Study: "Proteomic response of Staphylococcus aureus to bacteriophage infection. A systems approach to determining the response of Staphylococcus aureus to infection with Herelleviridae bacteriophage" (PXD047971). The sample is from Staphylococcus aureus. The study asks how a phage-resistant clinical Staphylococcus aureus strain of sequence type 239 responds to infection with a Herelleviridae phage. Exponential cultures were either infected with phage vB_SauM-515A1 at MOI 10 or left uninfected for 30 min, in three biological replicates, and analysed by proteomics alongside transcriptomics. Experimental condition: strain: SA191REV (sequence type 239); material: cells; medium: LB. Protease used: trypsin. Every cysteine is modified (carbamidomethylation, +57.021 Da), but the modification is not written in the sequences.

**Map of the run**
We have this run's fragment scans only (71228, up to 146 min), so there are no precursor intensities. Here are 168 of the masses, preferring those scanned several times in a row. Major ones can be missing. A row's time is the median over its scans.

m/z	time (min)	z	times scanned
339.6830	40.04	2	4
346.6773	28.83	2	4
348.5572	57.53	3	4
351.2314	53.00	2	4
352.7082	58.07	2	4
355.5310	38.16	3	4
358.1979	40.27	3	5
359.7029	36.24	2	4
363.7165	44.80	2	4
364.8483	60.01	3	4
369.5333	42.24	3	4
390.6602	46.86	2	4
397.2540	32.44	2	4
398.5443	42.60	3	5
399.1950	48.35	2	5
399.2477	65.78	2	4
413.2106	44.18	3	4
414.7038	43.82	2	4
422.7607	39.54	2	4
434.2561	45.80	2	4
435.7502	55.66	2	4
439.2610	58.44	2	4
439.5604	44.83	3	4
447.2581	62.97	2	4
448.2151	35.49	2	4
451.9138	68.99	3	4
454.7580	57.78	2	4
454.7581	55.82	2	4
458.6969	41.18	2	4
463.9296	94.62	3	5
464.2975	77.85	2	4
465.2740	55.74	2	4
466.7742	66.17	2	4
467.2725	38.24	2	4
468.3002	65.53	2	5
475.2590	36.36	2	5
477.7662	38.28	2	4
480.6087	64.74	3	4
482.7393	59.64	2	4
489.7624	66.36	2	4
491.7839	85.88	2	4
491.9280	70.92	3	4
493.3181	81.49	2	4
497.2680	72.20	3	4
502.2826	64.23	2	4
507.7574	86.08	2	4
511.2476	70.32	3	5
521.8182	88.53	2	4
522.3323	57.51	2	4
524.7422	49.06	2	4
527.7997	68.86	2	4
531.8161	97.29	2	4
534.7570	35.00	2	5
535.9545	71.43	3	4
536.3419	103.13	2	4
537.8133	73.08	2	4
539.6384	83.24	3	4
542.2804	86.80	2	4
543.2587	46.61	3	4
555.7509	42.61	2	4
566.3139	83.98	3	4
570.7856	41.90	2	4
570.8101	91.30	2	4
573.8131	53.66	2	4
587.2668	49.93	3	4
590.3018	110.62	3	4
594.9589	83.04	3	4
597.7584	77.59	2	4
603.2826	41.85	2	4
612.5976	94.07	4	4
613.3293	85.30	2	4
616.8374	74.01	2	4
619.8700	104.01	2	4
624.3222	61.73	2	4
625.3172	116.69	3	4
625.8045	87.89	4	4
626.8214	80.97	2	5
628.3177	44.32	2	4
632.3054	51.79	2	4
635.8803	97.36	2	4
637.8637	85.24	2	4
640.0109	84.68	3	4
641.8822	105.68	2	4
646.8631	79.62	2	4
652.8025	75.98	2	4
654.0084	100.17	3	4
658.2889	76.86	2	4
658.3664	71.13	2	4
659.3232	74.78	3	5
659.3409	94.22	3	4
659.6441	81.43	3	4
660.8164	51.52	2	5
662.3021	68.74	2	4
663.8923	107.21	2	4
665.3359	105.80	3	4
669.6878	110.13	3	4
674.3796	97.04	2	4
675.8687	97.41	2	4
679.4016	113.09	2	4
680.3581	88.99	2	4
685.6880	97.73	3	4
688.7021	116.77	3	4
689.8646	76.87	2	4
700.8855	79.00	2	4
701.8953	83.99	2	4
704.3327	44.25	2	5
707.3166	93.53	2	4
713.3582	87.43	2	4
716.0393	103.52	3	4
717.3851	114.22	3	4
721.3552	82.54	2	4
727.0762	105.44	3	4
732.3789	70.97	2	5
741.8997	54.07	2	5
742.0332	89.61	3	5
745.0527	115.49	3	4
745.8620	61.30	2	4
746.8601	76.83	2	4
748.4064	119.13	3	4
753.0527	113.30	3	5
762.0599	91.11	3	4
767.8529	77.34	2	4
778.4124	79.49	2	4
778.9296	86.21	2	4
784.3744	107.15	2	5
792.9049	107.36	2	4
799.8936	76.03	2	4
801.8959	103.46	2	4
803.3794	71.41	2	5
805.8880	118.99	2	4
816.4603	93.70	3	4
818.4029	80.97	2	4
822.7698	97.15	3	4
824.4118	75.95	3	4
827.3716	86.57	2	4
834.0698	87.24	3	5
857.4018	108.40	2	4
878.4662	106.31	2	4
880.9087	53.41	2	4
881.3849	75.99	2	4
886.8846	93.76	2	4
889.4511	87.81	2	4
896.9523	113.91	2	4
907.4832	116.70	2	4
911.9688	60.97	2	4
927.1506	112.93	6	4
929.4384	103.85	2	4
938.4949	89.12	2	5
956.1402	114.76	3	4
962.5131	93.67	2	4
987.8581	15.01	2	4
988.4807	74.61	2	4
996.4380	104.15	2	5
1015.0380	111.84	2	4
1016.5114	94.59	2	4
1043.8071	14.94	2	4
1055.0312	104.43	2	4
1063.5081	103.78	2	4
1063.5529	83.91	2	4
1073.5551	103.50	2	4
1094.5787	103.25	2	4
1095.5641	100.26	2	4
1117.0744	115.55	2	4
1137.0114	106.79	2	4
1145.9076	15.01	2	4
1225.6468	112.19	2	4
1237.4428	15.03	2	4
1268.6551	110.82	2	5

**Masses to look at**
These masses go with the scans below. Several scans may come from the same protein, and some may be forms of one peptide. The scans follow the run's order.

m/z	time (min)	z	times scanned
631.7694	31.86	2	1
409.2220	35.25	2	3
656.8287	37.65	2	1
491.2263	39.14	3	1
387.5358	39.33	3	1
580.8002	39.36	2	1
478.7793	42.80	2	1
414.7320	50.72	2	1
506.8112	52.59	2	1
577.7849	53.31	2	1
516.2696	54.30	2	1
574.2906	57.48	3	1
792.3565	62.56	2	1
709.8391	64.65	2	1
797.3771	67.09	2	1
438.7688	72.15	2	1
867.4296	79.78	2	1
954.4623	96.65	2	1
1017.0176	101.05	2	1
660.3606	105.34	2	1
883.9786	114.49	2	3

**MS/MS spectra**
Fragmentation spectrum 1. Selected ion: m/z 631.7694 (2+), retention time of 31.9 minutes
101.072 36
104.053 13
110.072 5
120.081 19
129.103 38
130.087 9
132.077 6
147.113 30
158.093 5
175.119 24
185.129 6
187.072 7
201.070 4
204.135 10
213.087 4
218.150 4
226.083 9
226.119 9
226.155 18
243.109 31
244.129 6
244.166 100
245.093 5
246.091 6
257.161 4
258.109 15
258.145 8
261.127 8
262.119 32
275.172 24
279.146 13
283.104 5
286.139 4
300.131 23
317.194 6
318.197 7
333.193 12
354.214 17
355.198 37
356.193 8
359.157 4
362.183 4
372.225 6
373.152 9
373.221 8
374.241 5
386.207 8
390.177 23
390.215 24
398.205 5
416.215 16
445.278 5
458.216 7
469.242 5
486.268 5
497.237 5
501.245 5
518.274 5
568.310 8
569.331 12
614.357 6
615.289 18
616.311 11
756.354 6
Proposed peptide: MNSSSPENPN[Deamidated]GK
ID confidence: more likely than not
Identified fragments: y(1) 147.11, y(2) 204.14, y(4) 416.22, y(7) 756.35, b(2) 246.09, y(1)-H2O 129.10, y(1)-NH3 130.09, y(4)-H2O 398.21, M immonium 104.05

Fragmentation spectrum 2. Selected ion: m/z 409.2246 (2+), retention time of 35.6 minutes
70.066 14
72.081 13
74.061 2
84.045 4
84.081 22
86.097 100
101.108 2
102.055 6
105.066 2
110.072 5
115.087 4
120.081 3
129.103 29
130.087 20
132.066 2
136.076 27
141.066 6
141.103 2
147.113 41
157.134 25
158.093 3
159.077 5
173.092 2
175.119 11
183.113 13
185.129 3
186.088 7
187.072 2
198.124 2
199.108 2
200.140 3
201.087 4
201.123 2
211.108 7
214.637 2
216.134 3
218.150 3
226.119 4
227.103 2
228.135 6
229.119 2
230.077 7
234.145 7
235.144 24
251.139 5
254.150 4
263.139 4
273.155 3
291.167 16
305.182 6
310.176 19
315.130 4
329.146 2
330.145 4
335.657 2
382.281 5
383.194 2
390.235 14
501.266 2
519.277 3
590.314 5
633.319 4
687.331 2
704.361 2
Proposed peptide: LNAEVGSK
ID confidence: almost certain
Identified fragments: y(1) 147.11, y(2) 234.15, y(3) 291.17, y(4) 390.24, y(5) 519.28, y(6) 590.31, y(7) 704.36, b(2) 228.14, y(1)-H2O 129.10, y(1)-NH3 130.09, y(2)-H2O 216.13, y(3)-H2O 273.16, y(5)-H2O 501.27, y(5)-H2O++ 251.14, y(7)-NH3 687.33, b(2)-NH3 211.11, a(2) 200.14, internal NA-CO 158.09, internal AE-CO 173.09, internal NA 186.09, internal AE 201.09, internal EV-CO 201.12, internal EV 229.12, internal NAE 315.13, V immonium 72.08, E-H2O immonium 84.05, K-NH3 immonium 84.08, L/I immonium 86.10, K immonium 101.11, E immonium 102.06

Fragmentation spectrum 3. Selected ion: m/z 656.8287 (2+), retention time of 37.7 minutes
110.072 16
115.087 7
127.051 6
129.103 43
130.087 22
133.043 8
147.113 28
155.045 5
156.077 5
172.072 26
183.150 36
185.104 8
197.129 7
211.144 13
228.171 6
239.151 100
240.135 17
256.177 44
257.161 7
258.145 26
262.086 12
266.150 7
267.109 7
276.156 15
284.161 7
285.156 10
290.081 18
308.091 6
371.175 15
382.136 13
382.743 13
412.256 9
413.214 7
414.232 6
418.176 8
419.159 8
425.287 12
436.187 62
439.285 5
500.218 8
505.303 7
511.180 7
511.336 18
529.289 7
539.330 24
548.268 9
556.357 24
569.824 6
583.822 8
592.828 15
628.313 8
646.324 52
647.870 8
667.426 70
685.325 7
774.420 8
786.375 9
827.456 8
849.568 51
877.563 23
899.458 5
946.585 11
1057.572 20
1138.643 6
Proposed peptide: GNIEITHSDAQK
ID confidence: almost certain
Identified fragments: y(1) 147.11, y(5) 548.27, y(6) 685.33, y(7) 786.38, y(8) 899.46, y(11)++ 628.31, b(2) 172.07, b(3) 285.16, y(1)-H2O 129.10, y(1)-NH3 130.09, y(2)-NH3 258.15, b(2)-NH3 155.05, a(3) 257.16, H immonium 110.07
Likely co-fragmented peptide: VRPSVKPICEK [z=2] - b(2) 256.18, y(2) 276.16, y(3) 436.19, b(5) 539.33, y(5) 646.32, b(6) 667.43, y(6) 774.42, b(8) 877.56, y(9) 1057.57

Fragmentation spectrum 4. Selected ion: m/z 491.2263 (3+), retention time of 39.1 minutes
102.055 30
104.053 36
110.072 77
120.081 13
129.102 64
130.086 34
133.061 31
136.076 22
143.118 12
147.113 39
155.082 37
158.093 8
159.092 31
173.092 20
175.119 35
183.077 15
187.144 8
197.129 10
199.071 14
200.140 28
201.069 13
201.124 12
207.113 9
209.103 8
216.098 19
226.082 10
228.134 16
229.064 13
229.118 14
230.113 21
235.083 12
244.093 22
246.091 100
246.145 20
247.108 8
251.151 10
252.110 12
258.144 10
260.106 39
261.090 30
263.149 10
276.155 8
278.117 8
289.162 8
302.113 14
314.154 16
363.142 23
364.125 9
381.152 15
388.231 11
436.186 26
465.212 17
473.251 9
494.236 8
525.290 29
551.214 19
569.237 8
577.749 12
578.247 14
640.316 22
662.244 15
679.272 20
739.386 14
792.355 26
Proposed peptide: EAVENHLQDCEK
ID confidence: highly likely
Identified fragments: y(1) 147.11, y(2) 276.16, y(3) 436.19, y(4) 551.21, y(5) 679.27, y(6) 792.36, y(7)++ 465.21, y(1)-H2O 129.10, y(1)-NH3 130.09, y(2)-H2O 258.14, y(5)-NH3 662.24, y(9)-H2O++ 577.75, y(9)-NH3++ 578.25, b(2)-H2O 183.08, a(1) 102.06, a(2) 173.09, internal ENH-H2O 363.14, internal ENH 381.15, internal ENHL 494.24, H immonium 110.07

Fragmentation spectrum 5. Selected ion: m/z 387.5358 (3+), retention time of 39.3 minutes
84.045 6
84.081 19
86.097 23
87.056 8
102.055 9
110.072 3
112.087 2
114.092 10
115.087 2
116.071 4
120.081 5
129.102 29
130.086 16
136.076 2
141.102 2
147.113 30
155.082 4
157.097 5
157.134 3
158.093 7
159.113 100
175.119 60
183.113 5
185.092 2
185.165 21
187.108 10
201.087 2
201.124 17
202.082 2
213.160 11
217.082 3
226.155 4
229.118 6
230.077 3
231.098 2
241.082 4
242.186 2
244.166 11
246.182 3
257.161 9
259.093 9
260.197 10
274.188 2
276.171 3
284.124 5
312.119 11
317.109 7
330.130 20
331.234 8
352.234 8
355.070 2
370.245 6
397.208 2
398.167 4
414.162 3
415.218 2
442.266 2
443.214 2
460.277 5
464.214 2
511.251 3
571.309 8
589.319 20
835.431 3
Proposed peptide: VEPSNDFKPK
ID confidence: more likely than not
Identified fragments: y(1) 147.11, y(2) 244.17, y(7) 835.43, b(2) 229.12, y(1)-H2O 129.10, y(1)-NH3 130.09, y(2)-H2O 226.16, a(2) 201.12, E-H2O immonium 84.05, K-NH3 immonium 84.08, N immonium 87.06, E immonium 102.06, F immonium 120.08

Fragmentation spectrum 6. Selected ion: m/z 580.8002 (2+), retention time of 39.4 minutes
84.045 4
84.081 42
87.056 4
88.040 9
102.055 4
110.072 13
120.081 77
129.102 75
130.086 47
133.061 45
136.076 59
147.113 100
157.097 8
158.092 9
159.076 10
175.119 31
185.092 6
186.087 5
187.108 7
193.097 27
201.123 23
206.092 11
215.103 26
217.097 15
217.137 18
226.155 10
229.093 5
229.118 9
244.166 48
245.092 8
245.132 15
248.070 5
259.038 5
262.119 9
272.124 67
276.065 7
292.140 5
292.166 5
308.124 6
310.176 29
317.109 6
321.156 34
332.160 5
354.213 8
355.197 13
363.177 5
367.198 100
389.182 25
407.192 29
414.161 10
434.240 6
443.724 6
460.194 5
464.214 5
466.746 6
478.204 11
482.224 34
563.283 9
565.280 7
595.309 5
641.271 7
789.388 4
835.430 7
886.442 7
Proposed peptide: VEPSNDFKPK
ID confidence: highly likely
Identified fragments: y(1) 147.11, y(2) 244.17, y(7) 835.43, y(8)++ 466.75, b(2) 229.12, y(1)-H2O 129.10, y(1)-NH3 130.09, y(2)-H2O 226.16, a(2) 201.12, internal SND 317.11, internal PSND 414.16, E-H2O immonium 84.05, K-NH3 immonium 84.08, N immonium 87.06, D immonium 88.04, E immonium 102.06, F immonium 120.08

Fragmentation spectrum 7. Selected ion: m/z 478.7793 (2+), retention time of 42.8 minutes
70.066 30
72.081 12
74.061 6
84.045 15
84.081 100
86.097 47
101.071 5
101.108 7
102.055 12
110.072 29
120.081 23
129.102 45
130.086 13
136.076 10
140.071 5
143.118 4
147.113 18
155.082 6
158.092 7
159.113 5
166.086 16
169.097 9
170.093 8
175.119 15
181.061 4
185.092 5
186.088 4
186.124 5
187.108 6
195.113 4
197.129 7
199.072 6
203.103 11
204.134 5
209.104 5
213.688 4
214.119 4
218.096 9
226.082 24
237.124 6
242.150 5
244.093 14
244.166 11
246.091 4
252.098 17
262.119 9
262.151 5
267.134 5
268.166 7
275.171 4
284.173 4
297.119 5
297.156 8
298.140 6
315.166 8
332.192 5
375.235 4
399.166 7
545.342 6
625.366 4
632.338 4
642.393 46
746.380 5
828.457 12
Proposed peptide: KGEPGLLSR
ID confidence: more likely than not
Also possible: KGEPGLISR, less likely
The I/L forms fit the peaks equally well.
Identified fragments (top candidate): y(1) 175.12, y(2) 262.15, y(3) 375.24, y(5) 545.34, y(6) 642.39, y(8) 828.46, b(2) 186.12, b(3) 315.17, y(1)-NH3 158.09, y(6)-NH3 625.37, b(2)-NH3 169.10, b(3)-H2O 297.16, b(3)-NH3 298.14, a(1) 101.11, internal PGL 268.17, P immonium 70.07, E-H2O immonium 84.05, K-NH3 immonium 84.08, L/I immonium 86.10, E immonium 102.06

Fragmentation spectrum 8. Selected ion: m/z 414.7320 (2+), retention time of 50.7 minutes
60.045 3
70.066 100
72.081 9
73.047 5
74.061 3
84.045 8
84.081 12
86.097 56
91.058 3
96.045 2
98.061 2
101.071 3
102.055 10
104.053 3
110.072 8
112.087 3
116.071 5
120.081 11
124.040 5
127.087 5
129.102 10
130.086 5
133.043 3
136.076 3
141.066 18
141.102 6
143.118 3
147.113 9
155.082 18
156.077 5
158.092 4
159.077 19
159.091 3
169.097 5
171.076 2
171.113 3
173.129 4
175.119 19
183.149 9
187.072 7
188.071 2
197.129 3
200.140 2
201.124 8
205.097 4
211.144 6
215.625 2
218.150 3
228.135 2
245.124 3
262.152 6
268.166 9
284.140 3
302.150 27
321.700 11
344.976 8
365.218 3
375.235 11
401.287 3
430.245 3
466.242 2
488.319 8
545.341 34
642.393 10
Proposed peptide: GEPGLLSR
ID confidence: more likely than not
Also possible: GEPGLISR, less likely
The I/L forms fit the peaks equally well.
Identified fragments (top candidate): y(1) 175.12, y(2) 262.15, y(3) 375.24, y(4) 488.32, y(5) 545.34, y(6) 642.39, y(6)++ 321.70, b(2) 187.07, y(1)-NH3 158.09, y(2)-NH3 245.12, a(2) 159.08, internal PG-CO 127.09, internal GL-CO 143.12, internal PG 155.08, internal GL 171.11, internal LS-CO 173.13, internal LS 201.12, internal PGL 268.17, S immonium 60.05, P immonium 70.07, E-H2O immonium 84.05, L/I immonium 86.10, E immonium 102.06, R-NH3 immonium 112.09

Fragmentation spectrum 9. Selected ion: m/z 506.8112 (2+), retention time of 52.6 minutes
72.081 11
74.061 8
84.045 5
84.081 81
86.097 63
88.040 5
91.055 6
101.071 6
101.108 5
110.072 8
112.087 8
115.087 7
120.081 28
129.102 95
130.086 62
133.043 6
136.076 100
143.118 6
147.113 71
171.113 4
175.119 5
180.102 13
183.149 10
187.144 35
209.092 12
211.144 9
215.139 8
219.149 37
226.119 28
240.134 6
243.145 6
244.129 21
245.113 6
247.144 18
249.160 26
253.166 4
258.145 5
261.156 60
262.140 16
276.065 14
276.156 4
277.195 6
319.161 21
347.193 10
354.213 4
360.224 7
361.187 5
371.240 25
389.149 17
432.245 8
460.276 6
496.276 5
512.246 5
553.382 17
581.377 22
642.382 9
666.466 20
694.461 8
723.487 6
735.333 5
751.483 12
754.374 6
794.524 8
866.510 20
Proposed peptide: TLRPLLGDK
ID confidence: almost certain
Identified fragments: y(1) 147.11, y(2) 262.14, y(3) 319.16, y(4) 432.25, y(6) 642.38, b(2) 215.14, b(3) 371.24, b(5) 581.38, b(6) 694.46, b(7) 751.48, b(8) 866.51, y(1)-H2O 129.10, y(1)-NH3 130.09, y(2)-H2O 244.13, y(2)-NH3 245.11, b(3)-NH3 354.21, a(1) 74.06, a(2) 187.14, a(5) 553.38, a(6) 666.47, a(7) 723.49, internal PLLGD 496.28, K-NH3 immonium 84.08, L/I immonium 86.10, D immonium 88.04, K immonium 101.11, R-NH3 immonium 112.09

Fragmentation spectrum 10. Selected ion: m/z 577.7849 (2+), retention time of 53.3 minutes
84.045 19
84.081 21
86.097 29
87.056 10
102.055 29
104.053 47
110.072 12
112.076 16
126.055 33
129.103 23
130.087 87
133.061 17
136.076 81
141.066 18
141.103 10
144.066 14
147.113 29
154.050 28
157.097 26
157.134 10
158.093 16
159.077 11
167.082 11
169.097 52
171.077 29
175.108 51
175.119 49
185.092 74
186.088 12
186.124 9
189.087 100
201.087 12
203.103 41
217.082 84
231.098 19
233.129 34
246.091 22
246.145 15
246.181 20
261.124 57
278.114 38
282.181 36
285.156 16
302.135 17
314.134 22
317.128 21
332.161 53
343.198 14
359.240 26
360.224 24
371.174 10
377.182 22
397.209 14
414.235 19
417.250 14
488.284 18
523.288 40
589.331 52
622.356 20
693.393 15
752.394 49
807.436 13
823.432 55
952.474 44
Proposed peptide: TTEAYTEALR
ID confidence: highly likely
Identified fragments: y(1) 175.12, y(3) 359.24, y(4) 488.28, y(5) 589.33, y(6) 752.39, y(7) 823.43, y(8) 952.47, b(2) 203.10, y(1)-NH3 158.09, b(2)-H2O 185.09, b(3)-H2O 314.13, a(2) 175.11, internal TEA 302.14, E-H2O immonium 84.05, L/I immonium 86.10, E immonium 102.06, Y immonium 136.08

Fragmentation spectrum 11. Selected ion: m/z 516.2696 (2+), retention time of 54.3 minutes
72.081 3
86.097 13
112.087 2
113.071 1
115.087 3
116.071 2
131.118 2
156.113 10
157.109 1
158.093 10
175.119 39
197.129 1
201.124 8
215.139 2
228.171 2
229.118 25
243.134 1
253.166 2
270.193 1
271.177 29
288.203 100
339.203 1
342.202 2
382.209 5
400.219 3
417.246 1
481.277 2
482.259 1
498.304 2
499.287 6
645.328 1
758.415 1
Proposed peptide: ICLNGAEVR
ID confidence: about even
Identified fragments: y(1) 175.12, y(6) 645.33, y(7) 758.42, y(1)-H2O 157.11, y(1)-NH3 158.09, V immonium 72.08, L/I immonium 86.10, R-NH3 immonium 112.09

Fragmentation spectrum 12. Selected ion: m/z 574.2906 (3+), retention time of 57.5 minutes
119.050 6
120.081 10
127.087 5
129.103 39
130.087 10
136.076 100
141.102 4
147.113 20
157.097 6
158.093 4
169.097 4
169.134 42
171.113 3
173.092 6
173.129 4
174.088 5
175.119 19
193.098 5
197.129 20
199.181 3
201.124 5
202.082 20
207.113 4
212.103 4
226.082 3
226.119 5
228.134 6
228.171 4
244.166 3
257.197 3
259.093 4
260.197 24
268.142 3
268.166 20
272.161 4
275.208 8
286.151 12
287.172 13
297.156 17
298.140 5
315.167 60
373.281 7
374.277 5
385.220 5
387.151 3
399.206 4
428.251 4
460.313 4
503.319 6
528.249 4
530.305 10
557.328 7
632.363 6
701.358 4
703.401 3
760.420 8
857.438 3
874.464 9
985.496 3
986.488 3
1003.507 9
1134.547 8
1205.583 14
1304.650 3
Proposed peptide: VGYPVAMENGAEEVKK
ID confidence: almost certain
Identified fragments: y(1) 147.11, y(2) 275.21, y(3) 374.28, y(4) 503.32, y(5) 632.36, y(6) 703.40, y(7) 760.42, y(8) 874.46, y(9) 1003.51, y(10) 1134.55, y(11) 1205.58, y(12) 1304.65, y(13)++ 701.36, b(2) 157.10, y(1)-NH3 130.09, y(2)-H2O 257.20, y(8)-NH3 857.44, y(9)-H2O 985.50, y(9)-NH3 986.49, b(4)-H2O 399.21, a(2) 129.10, internal PV-CO 169.13, internal VA 171.11, internal PV 197.13, internal VK 228.17, internal EE 259.09, internal PVA 268.17, internal GAEE 387.15, internal PVAME 528.25, Y immonium 136.08

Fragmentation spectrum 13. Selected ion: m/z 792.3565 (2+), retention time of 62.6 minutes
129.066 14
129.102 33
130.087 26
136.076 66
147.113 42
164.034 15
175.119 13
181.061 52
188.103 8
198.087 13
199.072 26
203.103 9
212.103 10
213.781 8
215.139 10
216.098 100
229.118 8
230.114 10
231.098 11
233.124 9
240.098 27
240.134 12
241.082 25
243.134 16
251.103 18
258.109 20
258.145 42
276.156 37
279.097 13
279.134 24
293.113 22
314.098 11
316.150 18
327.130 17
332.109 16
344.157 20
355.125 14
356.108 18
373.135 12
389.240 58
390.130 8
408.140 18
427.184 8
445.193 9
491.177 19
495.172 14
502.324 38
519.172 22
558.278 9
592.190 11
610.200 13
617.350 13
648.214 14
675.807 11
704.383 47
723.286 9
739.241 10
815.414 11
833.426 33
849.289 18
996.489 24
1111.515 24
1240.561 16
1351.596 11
Proposed peptide: SQQEDYESDILEK
ID confidence: almost certain
Identified fragments: y(1) 147.11, y(2) 276.16, y(3) 389.24, y(4) 502.32, y(5) 617.35, y(6) 704.38, y(7) 833.43, y(8) 996.49, y(9) 1111.52, y(10) 1240.56, b(2) 216.10, b(3) 344.16, y(1)-H2O 129.10, y(1)-NH3 130.09, y(2)-H2O 258.15, y(7)-H2O 815.41, y(11)-NH3 1351.60, y(11)-H2O++ 675.81, b(2)-H2O 198.09, b(2)-NH3 199.07, b(3)-NH3 327.13, a(2) 188.10, internal LE-CO 215.14, internal DI 229.12, internal QE-CO 230.11, internal QE-H2O 240.10, internal LE 243.13, internal DY-CO 251.10, internal QE 258.11, internal DY 279.10, internal YE 293.11, internal ESD-H2O 314.10, internal SDI 316.15, internal ESD 332.11, internal QED-H2O 355.13, internal QED 373.14, internal EDY-H2O 390.13, internal EDY 408.14, internal ESDI 445.19, internal DYES 495.17, Y immonium 136.08

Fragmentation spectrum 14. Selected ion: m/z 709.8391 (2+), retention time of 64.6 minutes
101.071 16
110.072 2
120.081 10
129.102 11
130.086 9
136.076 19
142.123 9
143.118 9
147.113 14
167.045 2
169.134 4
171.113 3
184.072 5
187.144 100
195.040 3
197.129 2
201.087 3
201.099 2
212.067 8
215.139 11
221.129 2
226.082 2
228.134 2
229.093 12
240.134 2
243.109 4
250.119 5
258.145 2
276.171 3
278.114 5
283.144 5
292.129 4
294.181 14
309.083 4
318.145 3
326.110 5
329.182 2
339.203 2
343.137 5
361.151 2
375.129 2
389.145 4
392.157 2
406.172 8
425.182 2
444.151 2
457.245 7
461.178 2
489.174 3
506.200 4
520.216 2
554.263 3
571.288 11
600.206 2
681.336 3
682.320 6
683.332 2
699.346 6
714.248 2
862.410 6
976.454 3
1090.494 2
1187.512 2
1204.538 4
Proposed peptide: TINNNYQNYFK
ID confidence: almost certain
Identified fragments: y(1) 147.11, y(2) 294.18, y(3) 457.25, y(4) 571.29, y(5) 699.35, y(6) 862.41, y(7) 976.45, y(8) 1090.49, y(9) 1204.54, b(2) 215.14, b(3) 329.18, y(1)-H2O 129.10, y(1)-NH3 130.09, y(2)-H2O 276.17, y(4)-NH3 554.26, y(5)-NH3 682.32, y(9)-NH3 1187.51, b(2)-H2O 197.13, a(2) 187.14, internal NN-CO 201.10, internal IN 228.13, internal NN 229.09, internal QN 243.11, internal NY-CO 250.12, internal NY 278.11, internal YQ 292.13, internal NNN 343.14, internal NNY 392.16, internal NYQ 406.17, internal NYF 425.18, internal NNNY 506.20, internal NNYQ 520.22, Q immonium 101.07, F immonium 120.08, Y immonium 136.08

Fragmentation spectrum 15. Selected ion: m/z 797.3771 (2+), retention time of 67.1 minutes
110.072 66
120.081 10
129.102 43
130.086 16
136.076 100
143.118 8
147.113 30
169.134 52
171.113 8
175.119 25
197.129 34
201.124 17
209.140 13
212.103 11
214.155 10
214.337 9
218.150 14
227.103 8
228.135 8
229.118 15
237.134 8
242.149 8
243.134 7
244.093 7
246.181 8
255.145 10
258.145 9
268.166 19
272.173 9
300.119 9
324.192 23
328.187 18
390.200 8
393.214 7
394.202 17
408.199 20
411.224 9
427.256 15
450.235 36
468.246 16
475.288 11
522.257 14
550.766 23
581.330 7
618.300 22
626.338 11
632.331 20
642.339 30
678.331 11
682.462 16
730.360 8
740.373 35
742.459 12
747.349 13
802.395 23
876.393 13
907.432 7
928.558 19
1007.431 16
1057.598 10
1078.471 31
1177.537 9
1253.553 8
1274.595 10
Against scan 12, the neutral mass is about 127.11 Da lighter. Shared peaks include that scan's y(1). Shifted by that mass: scan 12's y(8) to 747.35 (y(7) here), y(9) to 876.39 (y(8) here), y(10) to 1007.43 (y(9) here), y(11) to 1078.47 (y(10) here), y(12) to 1177.54 (y(11) here).
Proposed peptide: VGYPVAMEN[Deamidated]GAEEVK
ID confidence: almost certain
Identified fragments: y(1) 147.11, y(2) 246.18, y(6) 632.33, y(7) 747.35, y(8) 876.39, y(9) 1007.43, y(10) 1078.47, y(11) 1177.54, y(12) 1274.60, y(1)-NH3 130.09, a(2) 129.10, internal N[Deamidated]GA 244.09, internal PVA 268.17, Y immonium 136.08

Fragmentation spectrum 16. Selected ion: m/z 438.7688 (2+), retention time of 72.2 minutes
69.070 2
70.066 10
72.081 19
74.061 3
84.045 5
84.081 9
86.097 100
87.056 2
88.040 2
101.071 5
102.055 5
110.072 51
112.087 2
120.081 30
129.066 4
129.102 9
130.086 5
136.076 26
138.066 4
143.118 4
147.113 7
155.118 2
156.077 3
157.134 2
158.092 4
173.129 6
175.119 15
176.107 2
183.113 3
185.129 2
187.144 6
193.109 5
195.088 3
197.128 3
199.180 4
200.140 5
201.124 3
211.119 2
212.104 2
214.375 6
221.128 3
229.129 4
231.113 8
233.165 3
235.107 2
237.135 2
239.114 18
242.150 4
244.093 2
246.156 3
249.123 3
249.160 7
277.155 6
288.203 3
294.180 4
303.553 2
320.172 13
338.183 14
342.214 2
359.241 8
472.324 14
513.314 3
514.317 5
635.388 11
Proposed peptide: AGLYLIAR
ID confidence: almost certain
Identified fragments: y(1) 175.12, y(2) 246.16, y(3) 359.24, y(4) 472.32, y(5) 635.39, b(2) 129.07, b(3) 242.15, y(1)-NH3 158.09, y(2)-NH3 229.13, y(3)-NH3 342.21, a(2) 101.07, L/I immonium 86.10, R-NH3 immonium 112.09, Y immonium 136.08

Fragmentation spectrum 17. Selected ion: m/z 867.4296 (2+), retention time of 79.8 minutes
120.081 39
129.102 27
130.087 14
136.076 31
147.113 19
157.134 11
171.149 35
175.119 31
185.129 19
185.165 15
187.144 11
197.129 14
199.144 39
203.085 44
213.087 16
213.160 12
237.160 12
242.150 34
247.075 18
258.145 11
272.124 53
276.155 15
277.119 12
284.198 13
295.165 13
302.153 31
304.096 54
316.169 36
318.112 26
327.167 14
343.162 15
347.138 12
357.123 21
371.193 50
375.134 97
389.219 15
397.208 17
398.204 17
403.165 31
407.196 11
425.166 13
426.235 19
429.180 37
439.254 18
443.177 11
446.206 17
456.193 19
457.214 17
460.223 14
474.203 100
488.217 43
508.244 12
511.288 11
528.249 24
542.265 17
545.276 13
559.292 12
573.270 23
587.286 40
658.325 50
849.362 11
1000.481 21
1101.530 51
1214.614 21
Proposed peptide: GALFMITGAVDHSTGTR
ID confidence: more likely than not
Identified fragments: y(1) 175.12, y(6) 658.33, y(10) 1000.48, y(11) 1101.53, y(12) 1214.61, b(3) 242.15, b(4) 389.22, y(11)-H2O++ 542.27, F immonium 120.08

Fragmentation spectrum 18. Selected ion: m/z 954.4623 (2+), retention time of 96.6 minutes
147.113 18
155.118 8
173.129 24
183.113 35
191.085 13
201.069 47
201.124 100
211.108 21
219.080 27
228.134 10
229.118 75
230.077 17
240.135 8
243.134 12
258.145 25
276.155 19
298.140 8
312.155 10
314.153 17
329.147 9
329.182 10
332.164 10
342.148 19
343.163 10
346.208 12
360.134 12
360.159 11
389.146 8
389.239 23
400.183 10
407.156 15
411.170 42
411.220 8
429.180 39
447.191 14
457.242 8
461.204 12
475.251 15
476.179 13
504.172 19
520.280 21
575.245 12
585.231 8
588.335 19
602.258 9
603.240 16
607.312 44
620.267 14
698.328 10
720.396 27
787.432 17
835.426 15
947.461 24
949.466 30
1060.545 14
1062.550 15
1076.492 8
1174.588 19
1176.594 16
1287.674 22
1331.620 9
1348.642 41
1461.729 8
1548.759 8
Proposed peptide: EVMSIGDNLNDLSMLEK
ID confidence: highly likely
Identified fragments: y(1) 147.11, y(2) 276.16, y(3) 389.24, y(4) 520.28, y(5) 607.31, y(6) 720.40, y(7) 835.43, y(8) 949.47, y(9) 1062.55, y(10) 1176.59, y(12) 1348.64, y(13) 1461.73, y(14) 1548.76, b(2) 229.12, b(3) 360.16, b(4) 447.19, y(2)-H2O 258.15, y(12)-NH3 1331.62, b(2)-H2O 211.11, b(3)-H2O 342.15, b(4)-H2O 429.18, a(2) 201.12, a(3) 332.16, internal MS-CO 191.09, internal MS-H2O 201.07, internal MS 219.08, internal NL 228.13, internal DN 230.08, internal LE 243.13, internal DNL 343.16, internal IGDN 400.18, internal SMLE 461.20

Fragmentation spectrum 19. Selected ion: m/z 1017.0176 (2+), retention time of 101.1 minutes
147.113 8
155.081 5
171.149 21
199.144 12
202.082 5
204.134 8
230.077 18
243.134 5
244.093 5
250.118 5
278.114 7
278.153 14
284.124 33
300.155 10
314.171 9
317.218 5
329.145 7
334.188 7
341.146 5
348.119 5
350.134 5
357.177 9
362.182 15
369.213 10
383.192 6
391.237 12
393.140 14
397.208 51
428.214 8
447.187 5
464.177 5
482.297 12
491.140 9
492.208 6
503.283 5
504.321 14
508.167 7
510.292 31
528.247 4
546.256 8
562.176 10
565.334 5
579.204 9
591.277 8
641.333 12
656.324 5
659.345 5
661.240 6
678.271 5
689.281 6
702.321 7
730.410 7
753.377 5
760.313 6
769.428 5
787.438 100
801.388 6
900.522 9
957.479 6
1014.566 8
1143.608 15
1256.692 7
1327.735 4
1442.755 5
Proposed peptide: VVDNYDAIENIPGELIMK
ID confidence: almost certain
Identified fragments: y(1) 147.11, y(2) 278.15, y(3) 391.24, y(4) 504.32, y(7) 787.44, y(8) 900.52, y(9) 1014.57, y(10) 1143.61, y(11) 1256.69, y(12) 1327.74, y(13) 1442.76, b(2) 199.14, b(3) 314.17, b(4) 428.21, b(5) 591.28, y(7)-H2O 769.43, b(6)-NH3 689.28, b(7)-NH3 760.31, a(2) 171.15, internal PGE 284.12, internal DAI 300.16, internal VDN 329.15, internal YDA 350.13, internal IEN 357.18, internal DNY 393.14, internal IPGE 397.21, internal NYDA 464.18, internal VDNY 492.21, internal DNYD 508.17, internal PGELI 510.29, internal PGELIM 641.33

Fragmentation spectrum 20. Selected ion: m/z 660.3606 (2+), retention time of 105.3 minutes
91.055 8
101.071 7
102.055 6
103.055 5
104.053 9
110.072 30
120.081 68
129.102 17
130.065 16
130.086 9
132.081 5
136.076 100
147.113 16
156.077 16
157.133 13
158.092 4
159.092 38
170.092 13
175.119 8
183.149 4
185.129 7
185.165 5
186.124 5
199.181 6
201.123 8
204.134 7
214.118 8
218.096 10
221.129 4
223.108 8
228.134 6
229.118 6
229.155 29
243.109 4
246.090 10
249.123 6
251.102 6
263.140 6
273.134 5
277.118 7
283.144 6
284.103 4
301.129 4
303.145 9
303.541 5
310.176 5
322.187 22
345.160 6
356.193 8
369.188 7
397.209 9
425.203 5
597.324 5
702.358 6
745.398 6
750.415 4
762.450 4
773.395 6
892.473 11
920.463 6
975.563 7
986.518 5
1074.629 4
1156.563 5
Proposed peptide: NMVNVILVDFR
ID confidence: almost certain
Identified fragments: y(1) 175.12, y(2) 322.19, y(6) 762.45, y(8) 975.56, y(9) 1074.63, b(2) 246.09, b(3) 345.16, y(1)-NH3 158.09, a(2) 218.10, M immonium 104.05, F immonium 120.08

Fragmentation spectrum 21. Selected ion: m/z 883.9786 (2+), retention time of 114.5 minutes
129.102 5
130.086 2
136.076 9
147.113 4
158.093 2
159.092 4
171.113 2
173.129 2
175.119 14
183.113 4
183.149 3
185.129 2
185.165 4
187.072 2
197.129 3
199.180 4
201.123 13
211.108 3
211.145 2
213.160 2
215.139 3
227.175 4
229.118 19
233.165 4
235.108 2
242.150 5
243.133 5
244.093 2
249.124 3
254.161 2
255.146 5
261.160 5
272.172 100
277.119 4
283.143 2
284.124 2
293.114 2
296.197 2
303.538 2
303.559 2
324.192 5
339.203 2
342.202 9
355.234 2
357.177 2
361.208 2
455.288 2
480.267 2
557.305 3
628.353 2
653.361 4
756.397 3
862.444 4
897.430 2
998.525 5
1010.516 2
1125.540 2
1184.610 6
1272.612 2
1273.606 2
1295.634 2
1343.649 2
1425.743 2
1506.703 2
Proposed peptide: EVILQWLEQAGIDPR
ID confidence: about even
Also possible: EVIIQWLEQAGIDPR, about even
The I/L forms fit the peaks equally well.
Identified fragments (top candidate): y(1) 175.12, y(2) 272.17, y(5) 557.31, y(7) 756.40, y(9) 998.53, y(10) 1184.61, y(12) 1425.74, b(2) 229.12, b(3) 342.20, b(4) 455.29, y(1)-NH3 158.09, y(2)-H2O 254.16, y(2)-NH3 255.15, y(11)-NH3 1295.63, b(2)-H2O 211.11, b(3)-H2O 324.19, a(2) 201.12, internal GI 171.11, internal VI-CO 185.17, internal IL-CO 199.18, internal VI 213.16, internal LE-CO 215.14, internal IL 227.18, internal LQ 242.15, internal LE 243.13, internal ILQ 355.23, internal AGID 357.18, W immonium 159.09
Likely co-fragmented peptide: IFYAFDLEDYITTR [z=2] - b(2) 261.16, y(5) 653.36, y(7) 897.43, y(8) 1010.52, y(9) 1125.54, y(10) 1272.61, y(11) 1343.65, y(12) 1506.70

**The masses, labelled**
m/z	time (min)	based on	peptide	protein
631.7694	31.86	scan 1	MNSSSPENPN[Deamidated]GK (uncertain)	BCCT family transporter (A0AAU8WR25), if the peptide is right
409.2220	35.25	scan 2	LNAEVGSK	rsmA
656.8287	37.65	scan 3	GNIEITHSDAQK	Cof-type HAD-IIB family hydrolase (A0A641A4E9)
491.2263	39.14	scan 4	EAVENHLQDCEK	rsmA
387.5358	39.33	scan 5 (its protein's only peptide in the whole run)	VEPSNDFKPK (uncertain)	DUF4889 domain-containing protein (A0AAN2D5F9), if the peptide is right (rests on one peptide)
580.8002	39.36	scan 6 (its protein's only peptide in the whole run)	VEPSNDFKPK	DUF4889 domain-containing protein (A0AAN2D5F9) (rests on one peptide)
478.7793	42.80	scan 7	KGEPGLLSR (I or L uncertain)	BCCT family transporter (A0AAU8WR25)
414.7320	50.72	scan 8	GEPGLLSR (I or L uncertain)	BCCT family transporter (A0AAU8WR25)
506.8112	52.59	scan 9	TLRPLLGDK	BCCT family transporter (A0AAU8WR25)
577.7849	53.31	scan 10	TTEAYTEALR	BCCT family transporter (A0AAU8WR25)
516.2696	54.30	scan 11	ICLNGAEVR (uncertain)	Cof-type HAD-IIB family hydrolase (A0A641A4E9), if the peptide is right
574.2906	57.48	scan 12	VGYPVAMENGAEEVKK	Cof-type HAD-IIB family hydrolase (A0A641A4E9)
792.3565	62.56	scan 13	SQQEDYESDILEK	BCCT family transporter (A0AAU8WR25)
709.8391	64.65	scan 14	TINNNYQNYFK	rsmA
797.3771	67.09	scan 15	VGYPVAMEN[Deamidated]GAEEVK	Cof-type HAD-IIB family hydrolase (A0A641A4E9)
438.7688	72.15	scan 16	AGLYLIAR	mnhA1
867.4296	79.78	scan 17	GALFMITGAVDHSTGTR (uncertain)	mnhA1, if the peptide is right
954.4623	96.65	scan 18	EVMSIGDNLNDLSMLEK	-
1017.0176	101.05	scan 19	VVDNYDAIENIPGELIMK	Cof-type HAD-IIB family hydrolase (A0A641A4E9)
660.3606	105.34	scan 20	NMVNVILVDFR	mnhA1
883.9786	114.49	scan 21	EVILQWLEQAGIDPR (I or L uncertain)	rsmA

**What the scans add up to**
- Scans 2, 4, 14 and 21: 4 peptides of Ribosomal RNA small subunit methyltransferase A (rsmA, Q932G1). These scans cover residues 112-123, 164-171, 240-250 and 257-271 of its 297 residues.
- Scans 3, 12, 15 and 19: 4 peptides of Cof-type HAD-IIB family hydrolase (D7S40_13565, A0A641A4E9). These scans cover residues 153-170, 202-213 and 247-262 of its 289 residues. Scan 11 may belong here too.
- Scans 7, 8, 9, 10 and 13: 5 peptides of BCCT family transporter (CNH36_07230, A0AAU8WR25). These scans cover residues 131-140, 168-185 and 524-536 of its 548 residues. Scan 1 may belong here too.
- Scans 16 and 20: 2 peptides of Na(+)/H(+) antiporter subunit A1 (mnhA1, Q9ZNG6). These scans cover residues 254-261 and 752-762 of its 801 residues. Scan 17 may belong here too.